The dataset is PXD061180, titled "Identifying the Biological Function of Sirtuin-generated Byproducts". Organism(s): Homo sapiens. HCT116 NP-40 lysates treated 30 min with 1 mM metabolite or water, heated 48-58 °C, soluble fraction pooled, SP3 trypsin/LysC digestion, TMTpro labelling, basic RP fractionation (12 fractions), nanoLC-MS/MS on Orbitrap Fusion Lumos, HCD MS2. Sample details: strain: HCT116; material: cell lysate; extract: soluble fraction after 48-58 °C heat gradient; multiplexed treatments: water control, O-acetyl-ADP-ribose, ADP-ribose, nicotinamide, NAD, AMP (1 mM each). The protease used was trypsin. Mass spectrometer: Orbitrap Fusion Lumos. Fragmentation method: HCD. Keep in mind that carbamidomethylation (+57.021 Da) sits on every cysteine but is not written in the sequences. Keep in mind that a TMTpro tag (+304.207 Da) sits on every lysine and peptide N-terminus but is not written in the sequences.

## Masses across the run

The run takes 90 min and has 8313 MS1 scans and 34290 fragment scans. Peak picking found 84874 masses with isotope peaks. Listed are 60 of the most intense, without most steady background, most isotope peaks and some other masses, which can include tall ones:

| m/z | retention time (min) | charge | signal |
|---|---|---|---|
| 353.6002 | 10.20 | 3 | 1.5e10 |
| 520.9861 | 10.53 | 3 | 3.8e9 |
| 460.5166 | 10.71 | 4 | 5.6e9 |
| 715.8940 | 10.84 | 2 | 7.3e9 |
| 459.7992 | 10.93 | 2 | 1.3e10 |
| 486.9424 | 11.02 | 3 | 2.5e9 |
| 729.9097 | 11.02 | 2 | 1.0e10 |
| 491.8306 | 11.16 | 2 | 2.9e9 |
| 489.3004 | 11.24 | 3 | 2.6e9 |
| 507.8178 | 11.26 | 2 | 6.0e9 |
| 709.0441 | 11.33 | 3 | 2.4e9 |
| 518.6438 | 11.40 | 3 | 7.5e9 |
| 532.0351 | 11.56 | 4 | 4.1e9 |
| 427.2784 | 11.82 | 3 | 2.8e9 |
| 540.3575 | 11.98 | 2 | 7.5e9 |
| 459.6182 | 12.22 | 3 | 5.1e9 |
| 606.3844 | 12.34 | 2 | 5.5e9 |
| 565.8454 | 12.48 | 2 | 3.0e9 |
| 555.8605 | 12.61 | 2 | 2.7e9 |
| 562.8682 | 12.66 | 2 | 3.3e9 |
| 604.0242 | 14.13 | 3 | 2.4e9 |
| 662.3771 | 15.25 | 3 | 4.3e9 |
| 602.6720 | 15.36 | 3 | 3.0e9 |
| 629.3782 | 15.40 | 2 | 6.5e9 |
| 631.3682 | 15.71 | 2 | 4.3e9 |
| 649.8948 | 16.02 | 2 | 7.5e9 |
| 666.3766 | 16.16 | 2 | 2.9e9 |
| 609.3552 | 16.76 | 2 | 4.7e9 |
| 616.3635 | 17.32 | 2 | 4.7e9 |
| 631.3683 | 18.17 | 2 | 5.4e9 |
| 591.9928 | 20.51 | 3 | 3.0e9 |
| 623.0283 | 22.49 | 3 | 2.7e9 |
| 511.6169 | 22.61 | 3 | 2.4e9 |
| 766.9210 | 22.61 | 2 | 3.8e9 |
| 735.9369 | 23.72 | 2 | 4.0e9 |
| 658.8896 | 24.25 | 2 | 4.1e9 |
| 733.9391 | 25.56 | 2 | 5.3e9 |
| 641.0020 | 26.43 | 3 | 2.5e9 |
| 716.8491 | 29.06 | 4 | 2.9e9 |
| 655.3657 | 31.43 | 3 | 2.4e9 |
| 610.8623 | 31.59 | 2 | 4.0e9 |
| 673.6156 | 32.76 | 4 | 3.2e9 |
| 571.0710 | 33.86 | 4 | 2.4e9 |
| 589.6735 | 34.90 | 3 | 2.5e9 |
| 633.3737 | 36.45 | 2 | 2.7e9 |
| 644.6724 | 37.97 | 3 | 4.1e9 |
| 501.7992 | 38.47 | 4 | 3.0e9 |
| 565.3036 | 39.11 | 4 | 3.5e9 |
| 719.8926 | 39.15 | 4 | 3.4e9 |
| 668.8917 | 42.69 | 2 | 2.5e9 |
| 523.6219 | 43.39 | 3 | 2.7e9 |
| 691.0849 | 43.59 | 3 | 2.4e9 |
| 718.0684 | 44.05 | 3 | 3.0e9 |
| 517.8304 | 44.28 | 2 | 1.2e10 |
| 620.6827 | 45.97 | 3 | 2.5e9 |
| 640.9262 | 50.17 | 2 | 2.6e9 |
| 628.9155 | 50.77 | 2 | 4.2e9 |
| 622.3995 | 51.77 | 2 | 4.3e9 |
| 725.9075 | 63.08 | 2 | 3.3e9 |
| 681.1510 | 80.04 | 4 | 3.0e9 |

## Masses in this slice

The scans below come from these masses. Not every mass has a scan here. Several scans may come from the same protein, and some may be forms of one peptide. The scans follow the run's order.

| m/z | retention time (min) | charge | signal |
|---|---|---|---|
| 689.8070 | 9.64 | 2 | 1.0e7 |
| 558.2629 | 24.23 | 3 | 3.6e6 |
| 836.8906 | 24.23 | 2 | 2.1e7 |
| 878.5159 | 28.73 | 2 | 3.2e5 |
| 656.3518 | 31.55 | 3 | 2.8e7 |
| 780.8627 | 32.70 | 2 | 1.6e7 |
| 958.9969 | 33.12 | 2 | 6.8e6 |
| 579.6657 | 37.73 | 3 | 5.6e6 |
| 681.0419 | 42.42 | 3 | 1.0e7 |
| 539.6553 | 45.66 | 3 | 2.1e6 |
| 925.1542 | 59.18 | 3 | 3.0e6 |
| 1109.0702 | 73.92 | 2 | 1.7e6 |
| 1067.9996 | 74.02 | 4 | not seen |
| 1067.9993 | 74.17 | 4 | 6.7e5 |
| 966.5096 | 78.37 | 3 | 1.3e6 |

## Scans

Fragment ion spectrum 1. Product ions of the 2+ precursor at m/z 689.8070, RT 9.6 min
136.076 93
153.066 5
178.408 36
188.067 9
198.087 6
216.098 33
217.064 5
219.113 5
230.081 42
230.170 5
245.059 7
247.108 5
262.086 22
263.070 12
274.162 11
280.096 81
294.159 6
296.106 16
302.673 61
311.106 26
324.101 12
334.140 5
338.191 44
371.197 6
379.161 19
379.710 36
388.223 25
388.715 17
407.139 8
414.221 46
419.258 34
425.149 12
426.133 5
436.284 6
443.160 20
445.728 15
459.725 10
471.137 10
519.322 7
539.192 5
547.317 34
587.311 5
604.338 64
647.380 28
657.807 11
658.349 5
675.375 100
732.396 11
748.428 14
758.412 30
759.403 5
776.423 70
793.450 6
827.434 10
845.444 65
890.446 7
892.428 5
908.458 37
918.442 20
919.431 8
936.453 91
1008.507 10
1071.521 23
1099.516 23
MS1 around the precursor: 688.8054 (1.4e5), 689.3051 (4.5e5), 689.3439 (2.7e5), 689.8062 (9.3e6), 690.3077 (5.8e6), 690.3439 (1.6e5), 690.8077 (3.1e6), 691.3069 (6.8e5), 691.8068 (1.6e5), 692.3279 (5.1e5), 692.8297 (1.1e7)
Ion assignments: [(136.08, "imm(Y)"), (216.10, "y2-CH4SO"), (262.09, "y2-H2O"), (263.07, "y2-NH3"), (280.10, "y2"), (296.11, "CY-CO internal"), (311.11, "YM[Oxidation] internal"), (324.10, "CY internal"), (379.16, "y3-CH4SO"), (419.26, "b1"), (425.15, "y3-H2O"), (426.13, "y3-NH3"), (443.16, "y3"), (471.14, "CYM[Oxidation] internal"), (519.32, "a2"), (539.19, "y4-CH4SO"), (547.32, "b2"), (587.31, "b3-NH3"), (604.34, "b3"), (647.38, "a4"), (657.81, "precursor-CH4SO²⁺"), (658.35, "b4-NH3"), (675.38, "b4"), (748.43, "a5"), (758.41, "b5-H2O"), (759.40, "b5-NH3"), (776.42, "b5"), (908.46, "a6"), (918.44, "b6-H2O"), (919.43, "b6-NH3"), (936.45, "b6"), (1071.52, "a7"), (1099.52, "b7")]
Proposed sequence: NQGATCYM[Oxidation]N
Confidence: secure
Source protein: Ubiquitin carboxyl-terminal hydrolase 7 (USP7, Q93009)

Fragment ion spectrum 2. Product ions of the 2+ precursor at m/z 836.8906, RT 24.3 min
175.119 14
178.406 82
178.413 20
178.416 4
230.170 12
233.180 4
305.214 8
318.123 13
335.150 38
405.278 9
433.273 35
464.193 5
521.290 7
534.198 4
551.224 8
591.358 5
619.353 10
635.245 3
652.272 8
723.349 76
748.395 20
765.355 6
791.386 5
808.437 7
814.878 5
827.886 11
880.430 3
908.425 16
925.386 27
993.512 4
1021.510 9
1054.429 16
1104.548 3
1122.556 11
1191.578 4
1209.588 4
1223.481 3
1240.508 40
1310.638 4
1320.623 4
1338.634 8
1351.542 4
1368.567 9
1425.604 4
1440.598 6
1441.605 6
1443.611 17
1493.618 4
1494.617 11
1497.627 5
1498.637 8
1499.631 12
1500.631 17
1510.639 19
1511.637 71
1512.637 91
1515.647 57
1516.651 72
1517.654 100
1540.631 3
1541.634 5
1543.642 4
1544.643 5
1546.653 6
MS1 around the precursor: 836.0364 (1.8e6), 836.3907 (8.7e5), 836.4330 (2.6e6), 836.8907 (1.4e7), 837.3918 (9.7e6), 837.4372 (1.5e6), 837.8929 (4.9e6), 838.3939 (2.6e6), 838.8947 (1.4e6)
Ion assignments: [(175.12, "y1"), (305.21, "cleaved tag"), (318.12, "y2-NH3"), (335.15, "y2"), (405.28, "a1"), (433.27, "b1"), (464.19, "y3"), (534.20, "y4-NH3"), (551.22, "y4"), (591.36, "a2"), (619.35, "b2"), (635.25, "y5-NH3"), (652.27, "y5"), (748.40, "b3"), (765.36, "y6"), (827.89, "precursor-H2O²⁺"), (880.43, "a4"), (908.43, "b4"), (925.39, "y7"), (993.51, "a5"), (1021.51, "b5"), (1054.43, "y8"), (1104.55, "b6-H2O"), (1122.56, "b6"), (1191.58, "b7-H2O"), (1209.59, "b7"), (1223.48, "y9-NH3"), (1240.51, "y9"), (1310.64, "a8"), (1320.62, "b8-H2O"), (1338.63, "b8")]
Proposed sequence: QWECLTSECR
Confidence: secure
Source protein: Proteasome adapter and scaffold protein ECM29 (ECPAS, Q5VYK3)

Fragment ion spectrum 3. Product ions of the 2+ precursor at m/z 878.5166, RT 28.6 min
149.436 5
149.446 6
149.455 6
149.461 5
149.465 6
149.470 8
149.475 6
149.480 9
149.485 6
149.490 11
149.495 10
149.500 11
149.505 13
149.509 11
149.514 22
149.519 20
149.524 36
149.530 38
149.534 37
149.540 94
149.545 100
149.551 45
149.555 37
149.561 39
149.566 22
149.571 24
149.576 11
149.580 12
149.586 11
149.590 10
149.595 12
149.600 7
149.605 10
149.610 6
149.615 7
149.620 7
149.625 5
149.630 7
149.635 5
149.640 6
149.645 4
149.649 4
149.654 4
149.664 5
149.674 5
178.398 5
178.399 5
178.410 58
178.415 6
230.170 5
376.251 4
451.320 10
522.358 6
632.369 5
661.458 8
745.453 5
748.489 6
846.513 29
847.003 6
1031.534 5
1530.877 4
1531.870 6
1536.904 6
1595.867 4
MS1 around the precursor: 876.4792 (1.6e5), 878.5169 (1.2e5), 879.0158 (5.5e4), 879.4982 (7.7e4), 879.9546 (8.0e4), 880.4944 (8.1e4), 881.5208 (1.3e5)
Ion assignments: [(376.25, "b1"), (451.32, "y1"), (522.36, "y2"), (632.37, "b4"), (745.45, "b5")]
Proposed sequence: AQGAIAM[Oxidation]ASIAK
Confidence: probable
Source protein: Proteasome adapter and scaffold protein ECM29 (ECPAS, Q5VYK3)

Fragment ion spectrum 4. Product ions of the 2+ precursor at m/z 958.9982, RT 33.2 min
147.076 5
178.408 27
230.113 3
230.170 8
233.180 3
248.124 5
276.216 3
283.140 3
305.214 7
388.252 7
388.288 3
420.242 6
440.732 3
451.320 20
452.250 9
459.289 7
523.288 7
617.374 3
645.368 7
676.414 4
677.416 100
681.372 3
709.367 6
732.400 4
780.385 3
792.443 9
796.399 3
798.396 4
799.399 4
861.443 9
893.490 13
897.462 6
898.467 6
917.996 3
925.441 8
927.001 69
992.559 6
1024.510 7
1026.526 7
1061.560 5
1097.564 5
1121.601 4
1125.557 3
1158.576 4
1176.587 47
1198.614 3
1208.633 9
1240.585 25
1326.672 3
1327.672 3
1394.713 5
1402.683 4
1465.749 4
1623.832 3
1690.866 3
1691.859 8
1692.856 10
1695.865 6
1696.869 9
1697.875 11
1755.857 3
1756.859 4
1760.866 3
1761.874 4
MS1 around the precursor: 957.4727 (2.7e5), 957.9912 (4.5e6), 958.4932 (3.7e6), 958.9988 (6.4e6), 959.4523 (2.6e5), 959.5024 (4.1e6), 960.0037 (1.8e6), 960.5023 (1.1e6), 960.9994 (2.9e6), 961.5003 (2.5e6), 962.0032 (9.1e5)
Ion assignments: [(305.21, "cleaved tag"), (451.32, "y1"), (452.25, "b1"), (459.29, "b2-CH4SO"), (523.29, "b2"), (645.37, "b3-CH4SO"), (677.42, "y3"), (681.37, "a3"), (709.37, "b3"), (732.40, "b4-CH4SO"), (792.44, "y4"), (796.40, "b4"), (861.44, "b5-CH4SO"), (893.49, "y5"), (925.44, "b5"), (927.00, "precursor-CH4SO²⁺"), (992.56, "y6"), (1024.51, "b6"), (1061.56, "b7-CH4SO"), (1097.56, "a7"), (1121.60, "y7"), (1125.56, "b7"), (1176.59, "b8-CH4SO"), (1208.63, "y8"), (1240.59, "b8"), (1394.71, "y9"), (1402.68, "b10-CH4SO"), (1465.75, "y10")]
Proposed sequence: M[Oxidation]AWSEVTDPEK
Confidence: secure
Source protein: Ubiquitin carboxyl-terminal hydrolase 7 (USP7, Q93009)

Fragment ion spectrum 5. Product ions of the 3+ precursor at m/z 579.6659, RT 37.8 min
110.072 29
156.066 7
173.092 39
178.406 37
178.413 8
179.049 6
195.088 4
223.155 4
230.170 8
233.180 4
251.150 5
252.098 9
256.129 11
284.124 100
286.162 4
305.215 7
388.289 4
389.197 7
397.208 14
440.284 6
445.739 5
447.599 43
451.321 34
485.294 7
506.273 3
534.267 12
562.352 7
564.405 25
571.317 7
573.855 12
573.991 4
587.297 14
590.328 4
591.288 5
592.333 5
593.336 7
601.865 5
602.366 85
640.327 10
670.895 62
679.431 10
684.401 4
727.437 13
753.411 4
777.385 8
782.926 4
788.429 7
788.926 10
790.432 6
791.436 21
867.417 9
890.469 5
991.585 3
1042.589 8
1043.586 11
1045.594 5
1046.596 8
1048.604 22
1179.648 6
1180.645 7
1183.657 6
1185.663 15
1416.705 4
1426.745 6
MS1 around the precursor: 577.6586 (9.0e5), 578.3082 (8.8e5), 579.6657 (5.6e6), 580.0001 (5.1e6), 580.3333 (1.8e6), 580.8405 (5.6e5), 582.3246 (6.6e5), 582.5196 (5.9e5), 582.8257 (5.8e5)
Ion assignments: none
Proposed sequence: not identified

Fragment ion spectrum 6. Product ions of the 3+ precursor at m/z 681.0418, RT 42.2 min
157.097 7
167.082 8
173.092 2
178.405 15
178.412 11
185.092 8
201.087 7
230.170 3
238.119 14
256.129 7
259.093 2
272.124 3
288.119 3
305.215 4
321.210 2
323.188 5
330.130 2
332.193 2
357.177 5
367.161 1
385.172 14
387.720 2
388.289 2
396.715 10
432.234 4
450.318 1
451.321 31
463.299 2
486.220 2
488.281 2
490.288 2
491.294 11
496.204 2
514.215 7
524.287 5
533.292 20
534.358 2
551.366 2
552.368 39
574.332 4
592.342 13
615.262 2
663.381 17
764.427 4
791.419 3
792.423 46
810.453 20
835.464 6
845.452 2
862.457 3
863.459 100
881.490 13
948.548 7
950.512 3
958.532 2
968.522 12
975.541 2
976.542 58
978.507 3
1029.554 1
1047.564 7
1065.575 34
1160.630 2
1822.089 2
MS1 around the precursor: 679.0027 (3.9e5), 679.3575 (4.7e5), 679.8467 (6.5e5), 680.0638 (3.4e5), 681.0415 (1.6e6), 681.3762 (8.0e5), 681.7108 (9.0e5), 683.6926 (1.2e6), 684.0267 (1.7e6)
Ion assignments: [(157.10, "PS-CO internal"), (167.08, "PS-H2O internal"), (173.09, "TA internal"), (185.09, "PS internal"), (201.09, "AE internal"), (238.12, "PSA-H2O internal"), (256.13, "PSA internal"), (259.09, "EE internal"), (272.12, "AEA internal"), (288.12, "SAE internal"), (305.22, "cleaved tag"), (330.13, "AEE internal"), (385.17, "PSAE internal"), (451.32, "y1"), (463.30, "a1"), (491.29, "b1"), (514.22, "PSAEE internal"), (524.29, "y7-H2O²⁺"), (533.29, "y7²⁺"), (534.36, "y2-H2O"), (552.37, "y2"), (574.33, "b2-H2O"), (592.34, "b2"), (615.26, "PSAEET internal"), (663.38, "b3"), (764.43, "a4"), (792.42, "b4"), (810.45, "y4"), (835.46, "a5"), (845.45, "b5-H2O"), (863.46, "b5"), (881.49, "y5"), (948.55, "a6"), (950.51, "y6-H2O"), (958.53, "b6-H2O"), (968.52, "y6"), (976.54, "b6"), (1047.56, "y7-H2O"), (1065.58, "y7"), (1160.63, "b8")]
Proposed sequence: WTAEALPSAEETK
Confidence: secure
Source protein: Phosphoribosylformylglycinamidine synthase (PFAS, O15067)

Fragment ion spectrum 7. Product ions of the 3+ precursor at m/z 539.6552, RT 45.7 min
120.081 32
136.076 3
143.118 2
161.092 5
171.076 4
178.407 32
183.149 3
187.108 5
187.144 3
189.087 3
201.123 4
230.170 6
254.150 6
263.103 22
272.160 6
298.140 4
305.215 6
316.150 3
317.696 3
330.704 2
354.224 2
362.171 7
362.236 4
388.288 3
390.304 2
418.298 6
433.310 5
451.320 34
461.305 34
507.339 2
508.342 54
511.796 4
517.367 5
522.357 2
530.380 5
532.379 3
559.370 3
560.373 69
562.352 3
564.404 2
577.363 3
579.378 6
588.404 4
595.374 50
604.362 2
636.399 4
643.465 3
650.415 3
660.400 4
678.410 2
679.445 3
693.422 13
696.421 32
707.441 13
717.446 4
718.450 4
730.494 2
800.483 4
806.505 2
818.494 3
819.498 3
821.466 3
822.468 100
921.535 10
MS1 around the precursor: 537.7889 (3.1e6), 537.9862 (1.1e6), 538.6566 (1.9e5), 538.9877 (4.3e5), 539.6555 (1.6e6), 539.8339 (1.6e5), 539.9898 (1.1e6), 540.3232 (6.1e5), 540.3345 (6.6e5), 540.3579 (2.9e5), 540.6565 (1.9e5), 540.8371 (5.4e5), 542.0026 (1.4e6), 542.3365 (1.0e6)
Ion assignments: [(120.08, "imm(F)"), (161.09, "TS-CO internal"), (171.08, "TS-H2O internal"), (189.09, "TS internal"), (201.12, "VT internal"), (263.10, "FD internal"), (298.14, "DVT-H2O internal"), (305.22, "cleaved tag"), (316.15, "DVT internal"), (362.17, "VFD internal"), (362.24, "b1"), (433.31, "a2"), (451.32, "y1"), (461.31, "b2"), (508.34, "y2"), (532.38, "a3"), (560.37, "b3"), (577.36, "y3-H2O"), (595.37, "y3"), (678.41, "y4-H2O"), (679.45, "a4"), (696.42, "y4"), (707.44, "b4"), (822.47, "b5"), (921.54, "b6")]
Proposed sequence: GVVFDVTSGK
Confidence: secure
Source protein: Neudesin (NENF, Q9UMX5)

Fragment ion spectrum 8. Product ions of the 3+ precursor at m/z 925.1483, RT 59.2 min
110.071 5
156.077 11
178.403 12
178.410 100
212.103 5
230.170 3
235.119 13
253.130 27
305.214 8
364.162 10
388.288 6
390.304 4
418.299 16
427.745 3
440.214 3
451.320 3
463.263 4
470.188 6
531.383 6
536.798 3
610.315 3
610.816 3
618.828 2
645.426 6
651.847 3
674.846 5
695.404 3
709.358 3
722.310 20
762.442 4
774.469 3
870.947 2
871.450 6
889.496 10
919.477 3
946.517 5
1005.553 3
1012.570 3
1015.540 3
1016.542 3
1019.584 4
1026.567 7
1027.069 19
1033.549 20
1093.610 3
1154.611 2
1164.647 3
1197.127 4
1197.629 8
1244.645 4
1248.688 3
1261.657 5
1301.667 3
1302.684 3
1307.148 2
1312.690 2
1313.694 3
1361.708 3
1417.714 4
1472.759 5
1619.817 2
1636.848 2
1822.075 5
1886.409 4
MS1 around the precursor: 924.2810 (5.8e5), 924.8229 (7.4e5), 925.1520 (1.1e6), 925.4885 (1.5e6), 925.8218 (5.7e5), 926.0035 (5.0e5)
Ion assignments: [(110.07, "imm(H)"), (156.08, "y1"), (235.12, "y2-H2O"), (253.13, "y2"), (305.21, "cleaved tag"), (364.16, "y3-NH3"), (390.30, "a1"), (418.30, "b1"), (440.21, "PNLD internal"), (470.19, "PEDQ internal"), (531.38, "b2"), (645.43, "b3"), (695.40, "DFK internal"), (722.31, "y6"), (774.47, "b4"), (870.95, "y12²⁺"), (889.50, "b5"), (919.48, "precursor-NH3³⁺"), (946.52, "b6"), (1005.55, "a7"), (1015.54, "b7-H2O"), (1016.54, "b7-H2O isotope"), (1019.58, "PNLDFK internal"), (1026.57, "b13²⁺"), (1033.55, "b7"), (1154.61, "y7"), (1197.13, "b16²⁺"), (1197.63, "b16²⁺ isotope"), (1244.65, "b9"), (1472.76, "b11"), (1619.82, "b12")]
Proposed sequence: ILNEDGSPNLDFKPEDQPH
Confidence: secure
Source protein: Neudesin (NENF, Q9UMX5)

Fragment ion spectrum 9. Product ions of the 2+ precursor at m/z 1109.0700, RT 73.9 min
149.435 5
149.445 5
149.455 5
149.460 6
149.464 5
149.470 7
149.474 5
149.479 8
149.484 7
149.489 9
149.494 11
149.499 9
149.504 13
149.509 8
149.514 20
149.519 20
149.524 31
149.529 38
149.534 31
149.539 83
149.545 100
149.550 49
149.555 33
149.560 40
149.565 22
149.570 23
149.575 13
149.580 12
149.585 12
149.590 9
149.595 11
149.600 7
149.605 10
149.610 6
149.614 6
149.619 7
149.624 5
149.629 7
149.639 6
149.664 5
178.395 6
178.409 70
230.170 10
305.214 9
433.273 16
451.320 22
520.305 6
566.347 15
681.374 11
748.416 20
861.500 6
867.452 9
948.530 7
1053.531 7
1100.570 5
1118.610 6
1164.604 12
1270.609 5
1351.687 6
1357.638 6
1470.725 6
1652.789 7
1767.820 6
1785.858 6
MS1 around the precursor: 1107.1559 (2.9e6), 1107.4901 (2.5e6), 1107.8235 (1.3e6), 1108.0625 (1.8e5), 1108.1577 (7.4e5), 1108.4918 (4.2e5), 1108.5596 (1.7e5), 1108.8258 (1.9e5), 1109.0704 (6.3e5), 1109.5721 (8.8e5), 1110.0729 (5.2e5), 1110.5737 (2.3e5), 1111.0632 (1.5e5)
Ion assignments: [(305.21, "cleaved tag"), (433.27, "b1"), (451.32, "y1"), (520.31, "b2"), (566.35, "y2"), (681.37, "y3"), (748.42, "b4"), (861.50, "b5"), (867.45, "y4"), (948.53, "b6"), (1053.53, "y5"), (1164.60, "b8")]
Proposed sequence: QSLDLSSEWWDDK
Confidence: probable
Source protein: Breast cancer metastasis-suppressor 1 (BRMS1, Q9HCU9)

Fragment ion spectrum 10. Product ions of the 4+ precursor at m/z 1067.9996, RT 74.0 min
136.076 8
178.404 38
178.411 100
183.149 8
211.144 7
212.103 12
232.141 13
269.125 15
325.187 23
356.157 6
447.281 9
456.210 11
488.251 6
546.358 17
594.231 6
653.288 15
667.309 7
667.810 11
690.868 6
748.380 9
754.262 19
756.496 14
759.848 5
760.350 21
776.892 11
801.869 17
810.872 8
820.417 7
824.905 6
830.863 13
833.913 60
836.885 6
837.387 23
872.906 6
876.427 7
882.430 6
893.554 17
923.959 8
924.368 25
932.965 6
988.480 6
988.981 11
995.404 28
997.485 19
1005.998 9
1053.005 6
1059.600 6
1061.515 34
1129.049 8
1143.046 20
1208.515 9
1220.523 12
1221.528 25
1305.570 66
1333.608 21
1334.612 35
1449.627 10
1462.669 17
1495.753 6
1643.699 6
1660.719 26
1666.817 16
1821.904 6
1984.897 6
Ion assignments: [(136.08, "imm(Y)"), (183.15, "PL-CO internal"), (211.14, "PL internal"), (212.10, "NP internal"), (232.14, "y2"), (269.13, "GNP internal"), (325.19, "PLN internal"), (356.16, "PNGS internal"), (447.28, "b6²⁺"), (456.21, "PTEQ internal"), (488.25, "YPLN internal"), (546.36, "b3"), (594.23, "y5"), (653.29, "y13²⁺"), (690.87, "b10²⁺"), (748.38, "b11²⁺"), (754.26, "y6"), (756.50, "b5"), (776.89, "b12²⁺"), (824.91, "b13-H2O²⁺"), (830.86, "y17²⁺"), (833.91, "b13²⁺"), (893.55, "b6"), (923.96, "b15-H2O²⁺"), (924.37, "y8"), (932.97, "b15²⁺"), (988.48, "b16-H2O²⁺"), (988.98, "b16-H2O²⁺ isotope"), (995.40, "y9"), (997.49, "b16²⁺"), (1053.01, "b17-NH3²⁺"), (1061.52, "b17²⁺"), (1143.05, "b18²⁺"), (1208.52, "y12"), (1305.57, "y13"), (1449.63, "y15"), (1495.75, "b11"), (1643.70, "y17-NH3"), (1660.72, "y17"), (1666.82, "b13"), (1984.90, "y20")]
Proposed sequence: GLAPLHWADDDGNPTEQYPLNPNGSPGGVAGICSCDGR
Confidence: secure
Source protein: Phosphoribosylformylglycinamidine synthase (PFAS, O15067)

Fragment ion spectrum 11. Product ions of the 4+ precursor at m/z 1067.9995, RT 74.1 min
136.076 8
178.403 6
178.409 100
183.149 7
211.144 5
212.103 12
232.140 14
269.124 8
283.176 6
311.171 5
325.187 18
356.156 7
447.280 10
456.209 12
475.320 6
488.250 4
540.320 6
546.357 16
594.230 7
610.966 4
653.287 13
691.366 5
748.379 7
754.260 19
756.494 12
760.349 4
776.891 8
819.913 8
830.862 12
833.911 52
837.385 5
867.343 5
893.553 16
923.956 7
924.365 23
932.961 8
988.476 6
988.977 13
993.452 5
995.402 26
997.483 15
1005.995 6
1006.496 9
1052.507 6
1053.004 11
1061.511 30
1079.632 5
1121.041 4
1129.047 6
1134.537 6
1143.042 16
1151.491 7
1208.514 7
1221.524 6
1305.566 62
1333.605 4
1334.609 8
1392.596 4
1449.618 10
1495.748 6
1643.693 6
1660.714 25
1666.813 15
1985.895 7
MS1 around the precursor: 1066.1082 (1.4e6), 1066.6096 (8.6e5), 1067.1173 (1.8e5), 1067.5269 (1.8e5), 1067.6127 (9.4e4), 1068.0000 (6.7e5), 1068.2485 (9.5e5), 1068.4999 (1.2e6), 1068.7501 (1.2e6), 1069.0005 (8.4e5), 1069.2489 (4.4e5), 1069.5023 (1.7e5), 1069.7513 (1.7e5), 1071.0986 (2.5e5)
The same precursor as scan 10 and at about the same time. Recurring here: that scan's y8, y9, y12, y13, y13²⁺, y15, y17 and y17²⁺.
Ion assignments: [(136.08, "imm(Y)"), (183.15, "PL-CO internal"), (211.14, "PL internal"), (212.10, "NP internal"), (232.14, "y2"), (269.12, "GNP internal"), (311.17, "PGGV internal"), (325.19, "PLN internal"), (356.16, "PNGS internal"), (447.28, "b6²⁺"), (456.21, "PTEQ internal"), (475.32, "b2"), (488.25, "YPLN internal"), (540.32, "b7²⁺"), (546.36, "b3"), (594.23, "y5"), (653.29, "y13²⁺"), (748.38, "b11²⁺"), (754.26, "y6"), (756.49, "b5"), (776.89, "b12²⁺"), (830.86, "y17²⁺"), (833.91, "b13²⁺"), (867.34, "y7"), (893.55, "b6"), (923.96, "b15-H2O²⁺"), (924.37, "y8"), (932.96, "b15²⁺"), (988.48, "b16-H2O²⁺"), (988.98, "b16-NH3²⁺"), (995.40, "y9"), (997.48, "b16²⁺"), (1052.51, "b17-H2O²⁺"), (1053.00, "b17-NH3²⁺"), (1061.51, "b17²⁺"), (1079.63, "b7"), (1134.54, "b18-NH3²⁺"), (1143.04, "b18²⁺"), (1151.49, "y11"), (1208.51, "y12"), (1305.57, "y13"), (1392.60, "y14"), (1449.62, "y15"), (1495.75, "b11"), (1643.69, "y17-NH3"), (1660.71, "y17"), (1666.81, "b13")]
Proposed sequence: GLAPLHWADDDGNPTEQYPLNPNGSPGGVAGICSCDGR
Confidence: secure
Source protein: Phosphoribosylformylglycinamidine synthase (PFAS, O15067)

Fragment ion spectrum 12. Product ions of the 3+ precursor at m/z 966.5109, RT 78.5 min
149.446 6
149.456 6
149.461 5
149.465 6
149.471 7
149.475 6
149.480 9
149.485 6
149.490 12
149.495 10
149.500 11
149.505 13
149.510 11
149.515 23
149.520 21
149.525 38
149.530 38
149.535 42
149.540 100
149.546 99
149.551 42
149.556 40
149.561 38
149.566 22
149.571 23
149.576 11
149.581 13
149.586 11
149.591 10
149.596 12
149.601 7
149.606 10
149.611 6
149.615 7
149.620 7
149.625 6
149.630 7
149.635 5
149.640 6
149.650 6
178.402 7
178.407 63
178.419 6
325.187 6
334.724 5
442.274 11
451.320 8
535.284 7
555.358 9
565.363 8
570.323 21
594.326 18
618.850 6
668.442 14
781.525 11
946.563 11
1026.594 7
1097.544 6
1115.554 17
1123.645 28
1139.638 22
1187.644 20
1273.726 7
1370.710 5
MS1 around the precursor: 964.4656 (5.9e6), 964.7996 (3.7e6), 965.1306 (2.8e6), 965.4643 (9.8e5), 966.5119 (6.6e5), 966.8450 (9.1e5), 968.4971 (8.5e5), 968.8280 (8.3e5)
Ion assignments: [(334.72, "b3²⁺"), (442.27, "b1"), (535.28, "y5"), (555.36, "b2"), (570.32, "b7²⁺"), (594.33, "y11²⁺"), (618.85, "b8²⁺"), (668.44, "b3"), (781.53, "b4"), (1026.59, "y10-CH4SO"), (1115.55, "y20²⁺"), (1123.65, "y11-CH4SO"), (1139.64, "b7"), (1187.64, "y11"), (1370.71, "y13-CH4SO")]
Proposed sequence: HLLLNEDPLNSCPPLM[Oxidation]VVATTSR
Confidence: probable
Source protein: Peroxisomal ATPase PEX6 (PEX6, Q13608)

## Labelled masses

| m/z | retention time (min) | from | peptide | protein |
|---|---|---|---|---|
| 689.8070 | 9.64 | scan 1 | NQGATCYM[Oxidation]N | USP7 |
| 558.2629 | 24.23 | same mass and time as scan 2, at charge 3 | QWECLTSECR | ECPAS |
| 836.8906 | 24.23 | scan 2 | QWECLTSECR | ECPAS |
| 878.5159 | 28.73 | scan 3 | AQGAIAM[Oxidation]ASIAK | ECPAS |
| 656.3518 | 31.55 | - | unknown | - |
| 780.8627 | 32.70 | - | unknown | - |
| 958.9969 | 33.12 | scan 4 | M[Oxidation]AWSEVTDPEK | USP7 |
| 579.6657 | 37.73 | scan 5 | unknown | - |
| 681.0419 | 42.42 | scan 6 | WTAEALPSAEETK | PFAS |
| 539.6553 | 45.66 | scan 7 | GVVFDVTSGK | NENF |
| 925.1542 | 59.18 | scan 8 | ILNEDGSPNLDFKPEDQPH | NENF |
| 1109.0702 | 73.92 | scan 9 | QSLDLSSEWWDDK | BRMS1 |
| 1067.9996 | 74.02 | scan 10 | GLAPLHWADDDGNPTEQYPLNPNGSPGGVAGICSCDGR | PFAS |
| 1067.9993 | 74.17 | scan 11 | GLAPLHWADDDGNPTEQYPLNPNGSPGGVAGICSCDGR | PFAS |
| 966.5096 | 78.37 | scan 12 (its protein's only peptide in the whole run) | HLLLNEDPLNSCPPLM[Oxidation]VVATTSR | PEX6 (rests on one peptide) |

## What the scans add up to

- Scans 1 and 4: 2 peptides of Ubiquitin carboxyl-terminal hydrolase 7 (USP7, Q93009). These scans cover residues 171-181 and 218-226 of its 1102 residues.
- Scans 2 and 3: 2 peptides of Proteasome adapter and scaffold protein ECM29 (ECPAS, Q5VYK3). These scans cover residues 1545-1556 and 1803-1812 of its 1845 residues.
- Scans 6, 10 and 11: 2 peptides of Phosphoribosylformylglycinamidine synthase (PFAS, O15067). These scans cover residues 46-58 and 1253-1290 of its 1338 residues.
- Scans 7 and 8: 2 peptides of Neudesin (NENF, Q9UMX5). These scans cover residues 70-79 and 147-165 of its 172 residues.